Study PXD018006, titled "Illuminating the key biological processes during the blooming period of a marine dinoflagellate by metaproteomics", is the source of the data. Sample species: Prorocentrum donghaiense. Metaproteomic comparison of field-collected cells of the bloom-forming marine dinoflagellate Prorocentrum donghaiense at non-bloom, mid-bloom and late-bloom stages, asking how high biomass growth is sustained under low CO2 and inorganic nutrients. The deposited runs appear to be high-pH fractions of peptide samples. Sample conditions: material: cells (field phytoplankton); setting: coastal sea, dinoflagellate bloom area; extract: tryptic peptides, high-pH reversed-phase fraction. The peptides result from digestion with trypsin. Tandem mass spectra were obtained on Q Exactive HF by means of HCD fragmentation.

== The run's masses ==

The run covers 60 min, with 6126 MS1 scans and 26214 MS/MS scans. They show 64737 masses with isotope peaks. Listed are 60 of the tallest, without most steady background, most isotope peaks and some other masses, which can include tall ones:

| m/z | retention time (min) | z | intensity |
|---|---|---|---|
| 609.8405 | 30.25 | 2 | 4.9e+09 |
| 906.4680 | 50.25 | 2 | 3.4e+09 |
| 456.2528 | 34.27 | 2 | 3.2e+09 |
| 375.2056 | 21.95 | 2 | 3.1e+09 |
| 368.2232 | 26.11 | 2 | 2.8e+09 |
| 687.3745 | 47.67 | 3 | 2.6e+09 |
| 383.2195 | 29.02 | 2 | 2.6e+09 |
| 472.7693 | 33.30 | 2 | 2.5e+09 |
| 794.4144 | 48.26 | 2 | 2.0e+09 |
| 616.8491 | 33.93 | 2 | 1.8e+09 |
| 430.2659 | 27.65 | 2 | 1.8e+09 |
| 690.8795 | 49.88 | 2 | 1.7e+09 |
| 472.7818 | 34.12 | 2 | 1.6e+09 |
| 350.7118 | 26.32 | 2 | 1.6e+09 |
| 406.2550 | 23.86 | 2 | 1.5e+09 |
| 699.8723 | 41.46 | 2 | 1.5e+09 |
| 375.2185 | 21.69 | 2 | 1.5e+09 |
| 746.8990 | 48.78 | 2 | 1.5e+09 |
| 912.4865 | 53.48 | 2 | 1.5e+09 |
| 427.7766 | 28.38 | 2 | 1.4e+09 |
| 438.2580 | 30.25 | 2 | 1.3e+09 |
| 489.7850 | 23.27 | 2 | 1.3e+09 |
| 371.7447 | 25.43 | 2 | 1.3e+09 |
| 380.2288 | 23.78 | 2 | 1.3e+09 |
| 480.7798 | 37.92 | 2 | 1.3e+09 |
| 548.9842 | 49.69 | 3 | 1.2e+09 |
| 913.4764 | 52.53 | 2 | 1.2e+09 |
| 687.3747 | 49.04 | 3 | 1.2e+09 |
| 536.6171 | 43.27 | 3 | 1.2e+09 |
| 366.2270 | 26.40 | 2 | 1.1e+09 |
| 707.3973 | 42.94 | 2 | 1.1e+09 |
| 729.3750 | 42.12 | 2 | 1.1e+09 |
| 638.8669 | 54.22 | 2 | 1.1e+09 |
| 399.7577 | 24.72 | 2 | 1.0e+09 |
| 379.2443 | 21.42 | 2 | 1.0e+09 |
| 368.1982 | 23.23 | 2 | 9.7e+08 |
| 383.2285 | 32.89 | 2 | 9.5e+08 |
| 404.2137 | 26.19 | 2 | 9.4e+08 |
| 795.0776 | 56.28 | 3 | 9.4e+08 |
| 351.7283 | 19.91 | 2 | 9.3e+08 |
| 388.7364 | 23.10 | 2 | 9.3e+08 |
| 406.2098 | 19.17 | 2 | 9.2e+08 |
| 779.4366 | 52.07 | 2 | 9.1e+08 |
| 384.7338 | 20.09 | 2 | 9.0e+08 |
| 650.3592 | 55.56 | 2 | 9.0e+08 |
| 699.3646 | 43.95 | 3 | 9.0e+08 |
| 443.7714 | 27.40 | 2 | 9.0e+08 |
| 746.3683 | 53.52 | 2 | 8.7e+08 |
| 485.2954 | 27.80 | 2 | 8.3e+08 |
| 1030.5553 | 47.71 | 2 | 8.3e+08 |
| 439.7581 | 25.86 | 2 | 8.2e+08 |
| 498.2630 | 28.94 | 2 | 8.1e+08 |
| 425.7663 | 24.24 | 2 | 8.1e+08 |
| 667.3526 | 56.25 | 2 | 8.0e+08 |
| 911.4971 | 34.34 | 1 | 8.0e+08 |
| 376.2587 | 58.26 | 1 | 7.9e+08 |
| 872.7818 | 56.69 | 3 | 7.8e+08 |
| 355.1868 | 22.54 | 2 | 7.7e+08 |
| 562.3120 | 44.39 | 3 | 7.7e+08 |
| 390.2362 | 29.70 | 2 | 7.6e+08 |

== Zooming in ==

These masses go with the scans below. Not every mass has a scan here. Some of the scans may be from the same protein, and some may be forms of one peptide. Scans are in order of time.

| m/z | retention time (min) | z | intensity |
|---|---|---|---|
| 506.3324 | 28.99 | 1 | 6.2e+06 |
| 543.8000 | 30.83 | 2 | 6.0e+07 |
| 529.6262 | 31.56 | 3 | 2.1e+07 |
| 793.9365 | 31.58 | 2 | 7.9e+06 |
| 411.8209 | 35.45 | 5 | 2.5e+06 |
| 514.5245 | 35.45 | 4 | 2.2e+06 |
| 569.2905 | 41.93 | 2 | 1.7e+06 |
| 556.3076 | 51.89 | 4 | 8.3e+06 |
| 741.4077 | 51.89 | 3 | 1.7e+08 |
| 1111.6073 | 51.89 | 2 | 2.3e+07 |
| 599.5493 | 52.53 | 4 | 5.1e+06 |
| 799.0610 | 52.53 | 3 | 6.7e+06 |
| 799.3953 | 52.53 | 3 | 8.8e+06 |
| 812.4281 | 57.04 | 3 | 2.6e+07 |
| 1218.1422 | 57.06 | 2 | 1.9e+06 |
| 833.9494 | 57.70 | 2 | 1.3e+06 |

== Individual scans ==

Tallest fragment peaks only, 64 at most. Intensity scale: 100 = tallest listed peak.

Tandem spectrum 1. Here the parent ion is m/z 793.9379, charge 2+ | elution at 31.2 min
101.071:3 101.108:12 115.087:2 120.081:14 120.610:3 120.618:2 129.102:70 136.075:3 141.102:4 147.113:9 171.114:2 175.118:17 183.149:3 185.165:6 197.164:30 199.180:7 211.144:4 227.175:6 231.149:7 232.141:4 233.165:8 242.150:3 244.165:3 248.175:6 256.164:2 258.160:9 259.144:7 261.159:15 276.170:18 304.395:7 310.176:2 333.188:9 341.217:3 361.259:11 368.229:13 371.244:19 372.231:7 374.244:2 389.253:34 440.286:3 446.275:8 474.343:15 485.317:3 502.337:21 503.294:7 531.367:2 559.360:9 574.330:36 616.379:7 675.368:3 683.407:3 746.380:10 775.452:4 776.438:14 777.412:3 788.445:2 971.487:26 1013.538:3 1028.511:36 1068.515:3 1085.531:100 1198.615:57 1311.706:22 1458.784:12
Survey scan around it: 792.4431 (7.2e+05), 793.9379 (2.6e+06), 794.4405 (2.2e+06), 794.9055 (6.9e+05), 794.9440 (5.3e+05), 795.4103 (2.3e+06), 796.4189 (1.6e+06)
Call: KFIIGGPQGDAGLTGR, 99%
From: methionine adenosyltransferase (PCOR1329_LOCUS9943, A0ABN9QCR5, Prorocentrum cordatum)
Ions assigned: 101.071: imm(Q), 101.108: a1, 120.081: imm(F), 171.114: int(IG), 175.118: y1, 199.180: int(II-CO), 227.175: int(II), 232.141: y2, 233.165: int(FI-CO), 242.150: int(AGL), 248.175: a2, 258.160: b2-H2O, 259.144: b2-NH3, 261.159: int(FI), 276.170: b2, 333.188: y3, 341.217: int(IIGG), 361.259: a3, 371.244: b3-H2O, 372.231: b3-NH3, 374.244: int(FII), 389.253: b3, 446.275: y4, 474.343: a4, 485.317: b4-NH3, 502.337: b4, 503.294: y5, 531.367: a5, 559.360: b5, 574.330: y6, 616.379: b6, 746.380: y8, 971.487: y10, 1013.538: b10, 1028.511: y11, 1068.515: y12-NH3, 1085.531: y12, 1198.615: y13, 1311.706: y14, 1458.784: y15

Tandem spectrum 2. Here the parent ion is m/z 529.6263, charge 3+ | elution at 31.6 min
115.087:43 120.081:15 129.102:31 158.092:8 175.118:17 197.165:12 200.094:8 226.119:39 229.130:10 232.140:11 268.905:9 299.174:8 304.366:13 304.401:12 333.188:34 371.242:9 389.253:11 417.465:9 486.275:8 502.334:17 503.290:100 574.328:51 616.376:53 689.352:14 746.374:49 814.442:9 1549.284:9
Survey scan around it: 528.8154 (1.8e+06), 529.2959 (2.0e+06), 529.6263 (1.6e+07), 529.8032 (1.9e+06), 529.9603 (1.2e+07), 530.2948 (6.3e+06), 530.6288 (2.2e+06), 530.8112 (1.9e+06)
Same neutral mass as scan 1, at another charge and at about the same time. Shared peaks include that scan's b4, b6, y1, y2, y3, y5, y6 and y8.
Call: KFIIGGPQGDAGLTGR, 99%
From: methionine adenosyltransferase (PCOR1329_LOCUS9943, A0ABN9QCR5, Prorocentrum cordatum)
Ions assigned: 120.081: imm(F), 158.092: y1-NH3, 175.118: y1, 226.119: int(PQ), 232.140: y2, 333.188: y3, 371.242: b3-H2O, 389.253: b3, 502.334: b4, 503.290: y5, 574.328: y6, 616.376: b6, 689.352: y7, 746.374: y8

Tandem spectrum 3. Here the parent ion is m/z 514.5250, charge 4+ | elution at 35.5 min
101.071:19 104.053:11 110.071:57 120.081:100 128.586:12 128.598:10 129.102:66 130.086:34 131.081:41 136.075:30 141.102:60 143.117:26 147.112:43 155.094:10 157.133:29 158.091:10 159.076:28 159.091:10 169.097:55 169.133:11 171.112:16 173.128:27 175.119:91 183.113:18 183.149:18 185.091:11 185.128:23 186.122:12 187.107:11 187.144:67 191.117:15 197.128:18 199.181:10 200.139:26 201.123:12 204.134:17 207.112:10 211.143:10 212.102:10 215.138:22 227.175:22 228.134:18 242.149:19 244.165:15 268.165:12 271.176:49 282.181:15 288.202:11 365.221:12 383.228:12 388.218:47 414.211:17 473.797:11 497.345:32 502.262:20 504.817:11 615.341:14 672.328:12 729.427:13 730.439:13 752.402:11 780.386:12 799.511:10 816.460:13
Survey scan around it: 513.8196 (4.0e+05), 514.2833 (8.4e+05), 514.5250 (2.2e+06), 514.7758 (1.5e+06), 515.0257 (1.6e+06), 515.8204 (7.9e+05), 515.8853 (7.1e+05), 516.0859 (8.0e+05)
Call: PALTLFGDHTHLHINPSGK, 99%
From: methionine adenosyltransferase (PCOR1329_LOCUS9943, A0ABN9QCR5, Prorocentrum cordatum)
Ions assigned: 110.071: imm(H), 120.081: imm(F), 129.102: y1-H2O, 130.086: y1-NH3, 141.102: a2, 147.112: y1, 169.097: b2, 186.122: y2-H2O, 187.107: y2-NH3, 204.134: y2, 282.181: b3, 365.221: b4-H2O, 383.228: b4, 388.218: y4, 502.262: y5, 615.341: y6, 752.402: y7, 780.386: y14^2

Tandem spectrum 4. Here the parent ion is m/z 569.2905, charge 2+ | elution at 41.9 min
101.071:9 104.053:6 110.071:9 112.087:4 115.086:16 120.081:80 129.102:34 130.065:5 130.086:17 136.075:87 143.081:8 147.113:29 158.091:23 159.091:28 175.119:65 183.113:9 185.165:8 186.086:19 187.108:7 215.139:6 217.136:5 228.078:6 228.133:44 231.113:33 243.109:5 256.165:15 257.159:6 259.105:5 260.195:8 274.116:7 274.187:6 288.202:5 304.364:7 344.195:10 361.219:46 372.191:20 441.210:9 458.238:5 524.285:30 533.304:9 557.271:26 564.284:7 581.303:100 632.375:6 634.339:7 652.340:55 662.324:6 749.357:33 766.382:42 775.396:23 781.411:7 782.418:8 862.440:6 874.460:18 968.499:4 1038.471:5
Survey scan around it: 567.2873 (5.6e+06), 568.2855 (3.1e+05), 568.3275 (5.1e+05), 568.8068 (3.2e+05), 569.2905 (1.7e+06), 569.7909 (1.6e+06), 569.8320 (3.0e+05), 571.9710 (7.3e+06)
Call: (-17.03)-QFLNAGYSVR, 99%
From: NmrA-like domain-containing protein (PCOR1329_LOCUS66937, A0ABN9WJZ2, Prorocentrum cordatum)
Ions assigned: 101.071: imm(Q), 112.087: imm(R-NH3), 120.081: imm(F), 136.075: imm(Y), 158.091: y1-NH3, 175.119: y1, 186.086: int(NA), 187.108: int(SV), 228.133: int(LN), 231.113: a2, 243.109: int(NAG), 257.159: y2-NH3, 259.105: b2, 274.187: y2, 344.195: a3, 361.219: y3, 372.191: b3, 524.285: y4, 557.271: b5, 581.303: y5, 652.340: y6, 749.357: y7-NH3, 766.382: y7, 862.440: y8-NH3

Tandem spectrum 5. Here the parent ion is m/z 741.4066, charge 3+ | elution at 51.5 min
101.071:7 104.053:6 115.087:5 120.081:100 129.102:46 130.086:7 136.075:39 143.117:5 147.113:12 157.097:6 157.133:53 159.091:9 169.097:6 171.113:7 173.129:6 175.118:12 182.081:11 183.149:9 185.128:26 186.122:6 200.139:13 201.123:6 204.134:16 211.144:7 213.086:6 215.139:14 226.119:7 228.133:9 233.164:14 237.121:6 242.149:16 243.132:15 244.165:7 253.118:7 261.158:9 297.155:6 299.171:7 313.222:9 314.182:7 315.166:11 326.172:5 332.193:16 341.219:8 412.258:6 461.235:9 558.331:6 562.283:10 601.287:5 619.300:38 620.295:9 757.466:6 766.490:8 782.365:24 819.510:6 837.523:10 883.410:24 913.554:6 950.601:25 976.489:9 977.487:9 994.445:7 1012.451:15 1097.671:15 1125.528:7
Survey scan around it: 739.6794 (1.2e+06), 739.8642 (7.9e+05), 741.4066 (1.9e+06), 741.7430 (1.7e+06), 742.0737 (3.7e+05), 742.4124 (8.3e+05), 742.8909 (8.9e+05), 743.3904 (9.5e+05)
Call: AIGVAKPLSLFLETYGTEQGK, 99%
From: methionine adenosyltransferase (PCOR1329_LOCUS9943, A0ABN9QCR5, Prorocentrum cordatum)
Ions assigned: 101.071: imm(Q), 120.081: imm(F), 129.102: y1-H2O, 130.086: y1-NH3, 136.075: imm(Y), 143.117: int(IG-CO), 147.113: y1, 157.097: int(GV), 157.133: a2, 171.113: int(IG), 173.129: int(LS-CO), 183.149: int(PL-CO), 185.128: b2, 186.122: y2-H2O, 200.139: int(AK), 201.123: int(LS), 204.134: y2, 211.144: int(PL), 215.139: int(LE-CO), 228.133: int(GVA), 233.164: int(LF-CO), 242.149: b3, 243.132: int(LE), 261.158: int(LF), 313.222: a4, 314.182: y3-H2O, 315.166: y3-NH3, 332.193: y3, 341.219: b4, 412.258: b5, 461.235: y4, 558.331: int(PLSLF), 562.283: y5, 601.287: y6-H2O, 619.300: y6, 782.365: y7, 819.510: b9-H2O, 837.523: b9, 883.410: y8, 950.601: b10, 994.445: y9-H2O, 1012.451: y9, 1097.671: b11, 1125.528: y10

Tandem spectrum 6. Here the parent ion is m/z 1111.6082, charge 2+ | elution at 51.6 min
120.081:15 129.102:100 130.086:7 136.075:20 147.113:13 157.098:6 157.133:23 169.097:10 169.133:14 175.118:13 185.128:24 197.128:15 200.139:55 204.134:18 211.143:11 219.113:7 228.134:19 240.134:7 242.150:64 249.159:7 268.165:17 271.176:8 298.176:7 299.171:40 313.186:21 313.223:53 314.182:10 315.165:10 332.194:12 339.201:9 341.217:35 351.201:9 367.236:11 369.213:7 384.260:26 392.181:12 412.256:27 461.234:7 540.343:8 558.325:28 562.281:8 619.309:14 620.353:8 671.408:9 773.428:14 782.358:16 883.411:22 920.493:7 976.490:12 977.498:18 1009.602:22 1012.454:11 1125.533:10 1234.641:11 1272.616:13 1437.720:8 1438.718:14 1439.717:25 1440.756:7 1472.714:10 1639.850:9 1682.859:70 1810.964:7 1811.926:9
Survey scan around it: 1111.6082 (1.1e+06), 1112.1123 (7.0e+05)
Same neutral mass as scan 5, in a different charge state and at about the same time. The peaks in common include that scan's y3, y4, y5, y6, y7, y8, y9 and y10.
Call: AIGVAKPLSLFLETYGTEQGK, 99%
From: methionine adenosyltransferase (PCOR1329_LOCUS9943, A0ABN9QCR5, Prorocentrum cordatum)
Ions assigned: 120.081: imm(F), 129.102: y1-H2O, 130.086: y1-NH3, 136.075: imm(Y), 147.113: y1, 157.133: a2, 185.128: b2, 204.134: y2, 228.134: int(GVA), 242.150: b3, 298.176: int(PLS), 313.223: a4, 314.182: y3-H2O, 315.165: y3-NH3, 332.194: y3, 341.217: b4, 384.260: a5, 412.256: b5, 461.234: y4, 540.343: b6, 558.325: int(PLSLF), 562.281: y5, 619.309: y6, 671.408: int(PLSLFL), 782.358: y7, 883.411: y8, 1012.454: y9, 1125.533: y10, 1272.616: y11, 1472.714: y13, 1682.859: y15, 1810.964: y16

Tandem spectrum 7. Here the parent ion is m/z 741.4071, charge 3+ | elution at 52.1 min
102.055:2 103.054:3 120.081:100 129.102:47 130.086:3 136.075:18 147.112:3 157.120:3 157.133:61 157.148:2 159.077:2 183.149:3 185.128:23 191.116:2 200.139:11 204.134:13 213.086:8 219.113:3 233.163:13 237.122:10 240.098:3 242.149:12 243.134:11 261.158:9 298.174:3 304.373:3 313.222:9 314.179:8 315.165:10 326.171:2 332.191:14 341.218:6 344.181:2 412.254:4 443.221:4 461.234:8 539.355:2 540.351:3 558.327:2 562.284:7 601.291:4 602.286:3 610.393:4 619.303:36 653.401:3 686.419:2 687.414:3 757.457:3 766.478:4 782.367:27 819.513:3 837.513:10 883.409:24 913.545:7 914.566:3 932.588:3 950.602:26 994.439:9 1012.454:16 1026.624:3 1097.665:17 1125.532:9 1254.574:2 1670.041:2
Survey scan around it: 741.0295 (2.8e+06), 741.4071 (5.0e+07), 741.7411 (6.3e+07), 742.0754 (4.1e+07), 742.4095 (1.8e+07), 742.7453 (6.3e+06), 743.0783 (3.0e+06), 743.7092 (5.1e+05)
Same precursor as scan 5. Recurring here: scan 5's y3, y4, y5, y6, y7, y8, y9 and y10.
Call: AIGVAKPLSLFLETYGTEQGK, 99%
From: methionine adenosyltransferase (PCOR1329_LOCUS9943, A0ABN9QCR5, Prorocentrum cordatum)
Ions assigned: 102.055: imm(E), 120.081: imm(F), 129.102: y1-H2O, 130.086: y1-NH3, 136.075: imm(Y), 147.112: y1, 157.133: a2, 159.077: int(GT), 185.128: b2, 200.139: int(AK), 204.134: y2, 233.163: int(LF-CO), 242.149: b3, 243.134: int(LE), 261.158: int(LF), 298.174: int(PLS), 313.222: a4, 314.179: y3-H2O, 315.165: y3-NH3, 326.171: int(LET-H2O), 332.191: y3, 341.218: b4, 344.181: int(LET), 412.254: b5, 443.221: y4-H2O, 461.234: y4, 540.351: b6, 558.327: int(PLSLF), 562.284: y5, 601.291: y6-H2O, 619.303: y6, 782.367: y7, 819.513: b9-H2O, 837.513: b9, 883.409: y8, 932.588: b10-H2O, 950.602: b10, 994.439: y9-H2O, 1012.454: y9, 1097.665: b11, 1125.532: y10

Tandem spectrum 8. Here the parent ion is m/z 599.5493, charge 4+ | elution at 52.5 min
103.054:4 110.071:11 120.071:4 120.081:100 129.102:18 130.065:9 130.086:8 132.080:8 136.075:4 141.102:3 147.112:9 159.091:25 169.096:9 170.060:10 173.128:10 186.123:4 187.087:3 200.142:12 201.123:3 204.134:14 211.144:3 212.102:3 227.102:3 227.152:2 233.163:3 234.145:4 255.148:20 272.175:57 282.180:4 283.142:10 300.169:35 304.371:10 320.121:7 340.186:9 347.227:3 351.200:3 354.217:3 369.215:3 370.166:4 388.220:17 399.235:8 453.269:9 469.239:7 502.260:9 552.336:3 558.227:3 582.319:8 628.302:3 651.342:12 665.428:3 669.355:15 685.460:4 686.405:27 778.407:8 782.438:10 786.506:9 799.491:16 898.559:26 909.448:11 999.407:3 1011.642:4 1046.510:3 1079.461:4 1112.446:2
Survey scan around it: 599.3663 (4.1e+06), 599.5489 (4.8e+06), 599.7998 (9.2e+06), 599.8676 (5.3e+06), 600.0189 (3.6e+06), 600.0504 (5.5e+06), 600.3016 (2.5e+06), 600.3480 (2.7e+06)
Call: N(+0.98)GKPAISLFGDFTHMYINPSGK, 90%
From: a variant or close relative of methionine adenosyltransferase (PCOR1329_LOCUS9943, A0ABN9QCR5, Prorocentrum cordatum)
Ions assigned: 110.071: imm(H), 120.081: imm(F), 129.102: y1-H2O, 130.086: y1-NH3, 136.075: imm(Y), 147.112: y1, 186.123: y2-H2O, 204.134: y2, 282.180: int(PAI), 283.142: b3-H2O, 320.121: int(FGD), 369.215: int(PAIS), 388.220: y4, 469.239: b5, 502.260: y5, 582.319: b6, 651.342: b7-H2O, 669.355: b7, 778.407: y7, 782.438: b8, 909.448: y8, 1046.510: y9

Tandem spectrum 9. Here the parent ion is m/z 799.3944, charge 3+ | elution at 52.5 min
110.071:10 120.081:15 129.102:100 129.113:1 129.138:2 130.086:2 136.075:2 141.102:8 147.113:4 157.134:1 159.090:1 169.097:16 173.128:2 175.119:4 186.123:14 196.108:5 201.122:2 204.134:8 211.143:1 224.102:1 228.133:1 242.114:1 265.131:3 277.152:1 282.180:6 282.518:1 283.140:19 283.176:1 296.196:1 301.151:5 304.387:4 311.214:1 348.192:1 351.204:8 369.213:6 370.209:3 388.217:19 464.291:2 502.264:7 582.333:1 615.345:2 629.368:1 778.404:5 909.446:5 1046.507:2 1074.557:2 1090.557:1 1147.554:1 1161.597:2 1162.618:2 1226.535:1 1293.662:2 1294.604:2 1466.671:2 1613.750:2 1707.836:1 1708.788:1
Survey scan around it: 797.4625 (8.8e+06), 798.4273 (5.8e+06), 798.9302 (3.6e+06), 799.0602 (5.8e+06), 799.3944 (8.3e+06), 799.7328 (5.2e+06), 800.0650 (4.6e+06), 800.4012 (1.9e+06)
Call: N(+0.98)GKPAISLFGDFTHMYINPSGK selected as M+1, 90%
From: a variant or close relative of methionine adenosyltransferase (PCOR1329_LOCUS9943, A0ABN9QCR5, Prorocentrum cordatum)
Ions assigned: 110.071: imm(H), 120.081: imm(F), 129.102: y1-H2O, 130.086: y1-NH3, 136.075: imm(Y), 147.113: y1, 186.123: y2-H2O, 204.134: y2, 224.102: int(PSG-H2O), 242.114: int(PSG), 282.180: int(PAI), 283.140: b3-H2O, 283.176: int(GKP), 301.151: b3, 348.192: int(SLF), 369.213: int(PAIS), 370.209: y4-H2O, 388.217: y4, 502.264: y5, 582.333: b6, 615.345: y6, 629.368: int(PAISLF), 778.404: y7, 909.446: y8, 1046.507: y9, 1147.554: y10, 1294.604: y11, 1466.671: y13, 1613.750: y14, 1708.788: y15-H2O

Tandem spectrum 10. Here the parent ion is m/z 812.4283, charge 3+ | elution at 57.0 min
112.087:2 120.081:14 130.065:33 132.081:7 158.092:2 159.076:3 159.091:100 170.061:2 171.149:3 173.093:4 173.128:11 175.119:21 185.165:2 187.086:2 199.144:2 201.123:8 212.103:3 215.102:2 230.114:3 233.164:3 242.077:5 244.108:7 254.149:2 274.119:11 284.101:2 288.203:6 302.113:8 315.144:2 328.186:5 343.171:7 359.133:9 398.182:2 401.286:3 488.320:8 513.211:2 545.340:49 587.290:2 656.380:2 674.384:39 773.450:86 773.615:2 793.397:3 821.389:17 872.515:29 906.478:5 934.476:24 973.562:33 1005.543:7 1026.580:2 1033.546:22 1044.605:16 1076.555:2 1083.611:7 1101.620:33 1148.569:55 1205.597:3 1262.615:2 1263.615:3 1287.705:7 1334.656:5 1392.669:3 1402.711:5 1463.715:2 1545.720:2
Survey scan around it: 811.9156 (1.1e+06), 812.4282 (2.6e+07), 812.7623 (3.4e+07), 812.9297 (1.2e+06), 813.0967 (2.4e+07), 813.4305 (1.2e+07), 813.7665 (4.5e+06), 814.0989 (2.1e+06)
Call: ADRPFSFLVDWGATVVEGSLLR, 99%
From: NmrA-like domain-containing protein (PCOR1329_LOCUS66937, A0ABN9WJZ2, Prorocentrum cordatum)
Ions assigned: 112.087: imm(R-NH3), 120.081: imm(F), 158.092: y1-NH3, 159.076: a2, 159.091: imm(W), 171.149: int(VV-CO), 173.093: int(AT), 173.128: int(TV-CO), 175.119: y1, 199.144: int(VV), 201.123: int(TV), 212.103: b4-NH3^2, 215.102: int(VD), 230.114: int(GAT), 244.108: int(WG), 274.119: int(DW-CO), 288.203: y2, 302.113: int(DW), 315.144: int(WGA), 328.186: int(LVD), 343.171: b3, 359.133: int(DWG), 401.286: y3, 488.320: y4, 545.340: y5, 587.290: b5, 674.384: y6, 773.450: y7, 793.397: a7, 821.389: b7, 872.515: y8, 906.478: a8, 934.476: b8, 973.562: y9, 1005.543: a9, 1026.580: y10-H2O, 1033.546: b9, 1044.605: y10, 1083.611: y11-H2O, 1101.620: y11, 1148.569: b10, 1287.705: y12, 1334.656: b11

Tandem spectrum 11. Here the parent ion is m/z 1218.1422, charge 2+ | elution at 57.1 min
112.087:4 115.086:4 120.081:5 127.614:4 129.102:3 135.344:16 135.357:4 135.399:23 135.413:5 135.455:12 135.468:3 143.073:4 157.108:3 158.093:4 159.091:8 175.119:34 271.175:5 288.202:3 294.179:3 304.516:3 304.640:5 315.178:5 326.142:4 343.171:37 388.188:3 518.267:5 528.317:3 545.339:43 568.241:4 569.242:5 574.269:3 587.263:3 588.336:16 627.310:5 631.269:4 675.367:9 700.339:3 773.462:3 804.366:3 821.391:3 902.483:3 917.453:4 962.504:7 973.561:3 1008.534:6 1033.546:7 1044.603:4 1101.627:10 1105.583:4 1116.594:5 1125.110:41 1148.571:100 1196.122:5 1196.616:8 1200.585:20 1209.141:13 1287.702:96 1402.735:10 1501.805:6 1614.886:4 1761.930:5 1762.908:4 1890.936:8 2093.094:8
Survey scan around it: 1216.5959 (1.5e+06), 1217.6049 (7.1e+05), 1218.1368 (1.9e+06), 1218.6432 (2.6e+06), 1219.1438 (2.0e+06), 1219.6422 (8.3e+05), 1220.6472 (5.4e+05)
Same neutral mass as scan 10, in a different charge state and at about the same time. Shared peaks include that scan's y1, y2, y5, y7, y9, y10, y11 and y12.
Call: ADRPFSFLVDWGATVVEGSLLR, 99%
From: NmrA-like domain-containing protein (PCOR1329_LOCUS66937, A0ABN9WJZ2, Prorocentrum cordatum)
Ions assigned: 112.087: imm(R-NH3), 120.081: imm(F), 157.108: y1-H2O, 158.093: y1-NH3, 159.091: imm(W), 175.119: y1, 271.175: y2-NH3, 288.202: y2, 315.178: a3, 326.142: b3-NH3, 343.171: b3, 528.317: y5-NH3, 545.339: y5, 773.462: y7, 804.366: b7-NH3, 821.391: b7, 917.453: b8-NH3, 973.561: y9, 1033.546: b9, 1044.603: y10, 1101.627: y11, 1116.594: y20-NH3^2, 1125.110: y20^2, 1148.571: b10, 1209.141: prec-H2O^2, 1287.702: y12, 1402.735: y13, 1501.805: y14, 1614.886: y15, 1890.936: b17, 2093.094: y19

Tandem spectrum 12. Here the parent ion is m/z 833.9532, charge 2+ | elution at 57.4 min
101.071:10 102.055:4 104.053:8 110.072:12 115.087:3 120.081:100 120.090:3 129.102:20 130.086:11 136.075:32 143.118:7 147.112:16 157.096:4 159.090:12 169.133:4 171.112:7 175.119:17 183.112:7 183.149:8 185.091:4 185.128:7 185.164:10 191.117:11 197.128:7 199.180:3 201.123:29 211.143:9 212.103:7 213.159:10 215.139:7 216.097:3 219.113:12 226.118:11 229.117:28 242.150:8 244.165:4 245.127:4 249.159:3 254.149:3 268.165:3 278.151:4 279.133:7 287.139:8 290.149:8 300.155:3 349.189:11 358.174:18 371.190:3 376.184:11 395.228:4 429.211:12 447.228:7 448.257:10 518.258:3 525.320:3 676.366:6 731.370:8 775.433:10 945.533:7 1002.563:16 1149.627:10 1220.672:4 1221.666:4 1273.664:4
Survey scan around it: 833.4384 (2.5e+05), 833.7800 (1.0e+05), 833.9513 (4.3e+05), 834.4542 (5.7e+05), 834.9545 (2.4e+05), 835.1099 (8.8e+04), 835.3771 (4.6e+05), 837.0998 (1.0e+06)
Call: EVFAAFGGIVDIVAMK, 90%
From: RRM domain-containing protein (PCOR1329_LOCUS14800, A0ABN9QTI7, Prorocentrum cordatum)
Ions assigned: 102.055: a1, 104.053: imm(M), 120.081: imm(F), 129.102: y1-H2O, 130.086: y1-NH3, 143.118: int(GI-CO), 147.112: y1, 171.112: int(GI), 185.164: int(IV-CO), 191.117: int(FA-CO), 201.123: a2, 213.159: int(IV), 219.113: int(FA), 229.117: b2, 278.151: y2, 290.149: int(FAA), 349.189: y3, 358.174: b3-H2O, 376.184: b3, 429.211: b4-H2O, 448.257: y4, 518.258: b5, 676.366: y6, 775.433: y7, 945.533: y9, 1002.563: y10, 1149.627: y11, 1220.672: y12, 1221.666: y12+i

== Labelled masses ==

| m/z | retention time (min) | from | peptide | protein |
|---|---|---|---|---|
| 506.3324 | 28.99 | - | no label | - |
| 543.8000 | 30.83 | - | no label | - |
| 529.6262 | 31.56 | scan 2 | KFIIGGPQGDAGLTGR | methionine adenosyltransferase (A0ABN9QCR5) |
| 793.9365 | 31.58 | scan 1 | KFIIGGPQGDAGLTGR | methionine adenosyltransferase (A0ABN9QCR5) |
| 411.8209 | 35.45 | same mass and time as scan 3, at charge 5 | PALTLFGDHTHLHINPSGK | methionine adenosyltransferase (A0ABN9QCR5) |
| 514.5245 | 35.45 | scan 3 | PALTLFGDHTHLHINPSGK | methionine adenosyltransferase (A0ABN9QCR5) |
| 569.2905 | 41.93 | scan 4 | (-17.03)-QFLNAGYSVR | NmrA-like domain-containing protein (A0ABN9WJZ2) |
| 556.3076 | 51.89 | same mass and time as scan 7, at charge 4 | AIGVAKPLSLFLETYGTEQGK | methionine adenosyltransferase (A0ABN9QCR5) |
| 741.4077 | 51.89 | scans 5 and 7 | AIGVAKPLSLFLETYGTEQGK | methionine adenosyltransferase (A0ABN9QCR5) |
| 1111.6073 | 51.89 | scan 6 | AIGVAKPLSLFLETYGTEQGK | methionine adenosyltransferase (A0ABN9QCR5) |
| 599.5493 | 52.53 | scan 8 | N(+0.98)GKPAISLFGDFTHMYINPSGK | a variant or close relative of methionine adenosyltransferase (A0ABN9QCR5) |
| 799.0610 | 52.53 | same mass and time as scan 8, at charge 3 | N(+0.98)GKPAISLFGDFTHMYINPSGK | a variant or close relative of methionine adenosyltransferase (A0ABN9QCR5) |
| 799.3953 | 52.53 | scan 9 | N(+0.98)GKPAISLFGDFTHMYINPSGK selected as M+1 | a variant or close relative of methionine adenosyltransferase (A0ABN9QCR5) |
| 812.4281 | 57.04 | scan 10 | ADRPFSFLVDWGATVVEGSLLR | NmrA-like domain-containing protein (A0ABN9WJZ2) |
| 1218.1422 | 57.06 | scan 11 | ADRPFSFLVDWGATVVEGSLLR | NmrA-like domain-containing protein (A0ABN9WJZ2) |
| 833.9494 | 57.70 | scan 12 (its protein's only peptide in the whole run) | EVFAAFGGIVDIVAMK | RRM domain-containing protein (A0ABN9QTI7) (rests on one peptide) |

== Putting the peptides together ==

- Scans 1, 2, 3, 5, 6, 7, 8 and 9: 4 peptides of methionine adenosyltransferase (PCOR1329_LOCUS9943, A0ABN9QCR5, Prorocentrum cordatum) or of its close relatives.
- Scans 4, 10 and 11: 2 peptides of NmrA-like domain-containing protein (PCOR1329_LOCUS66937, A0ABN9WJZ2, Prorocentrum cordatum). These scans cover residues 161-170 and 177-198 of its 568 residues.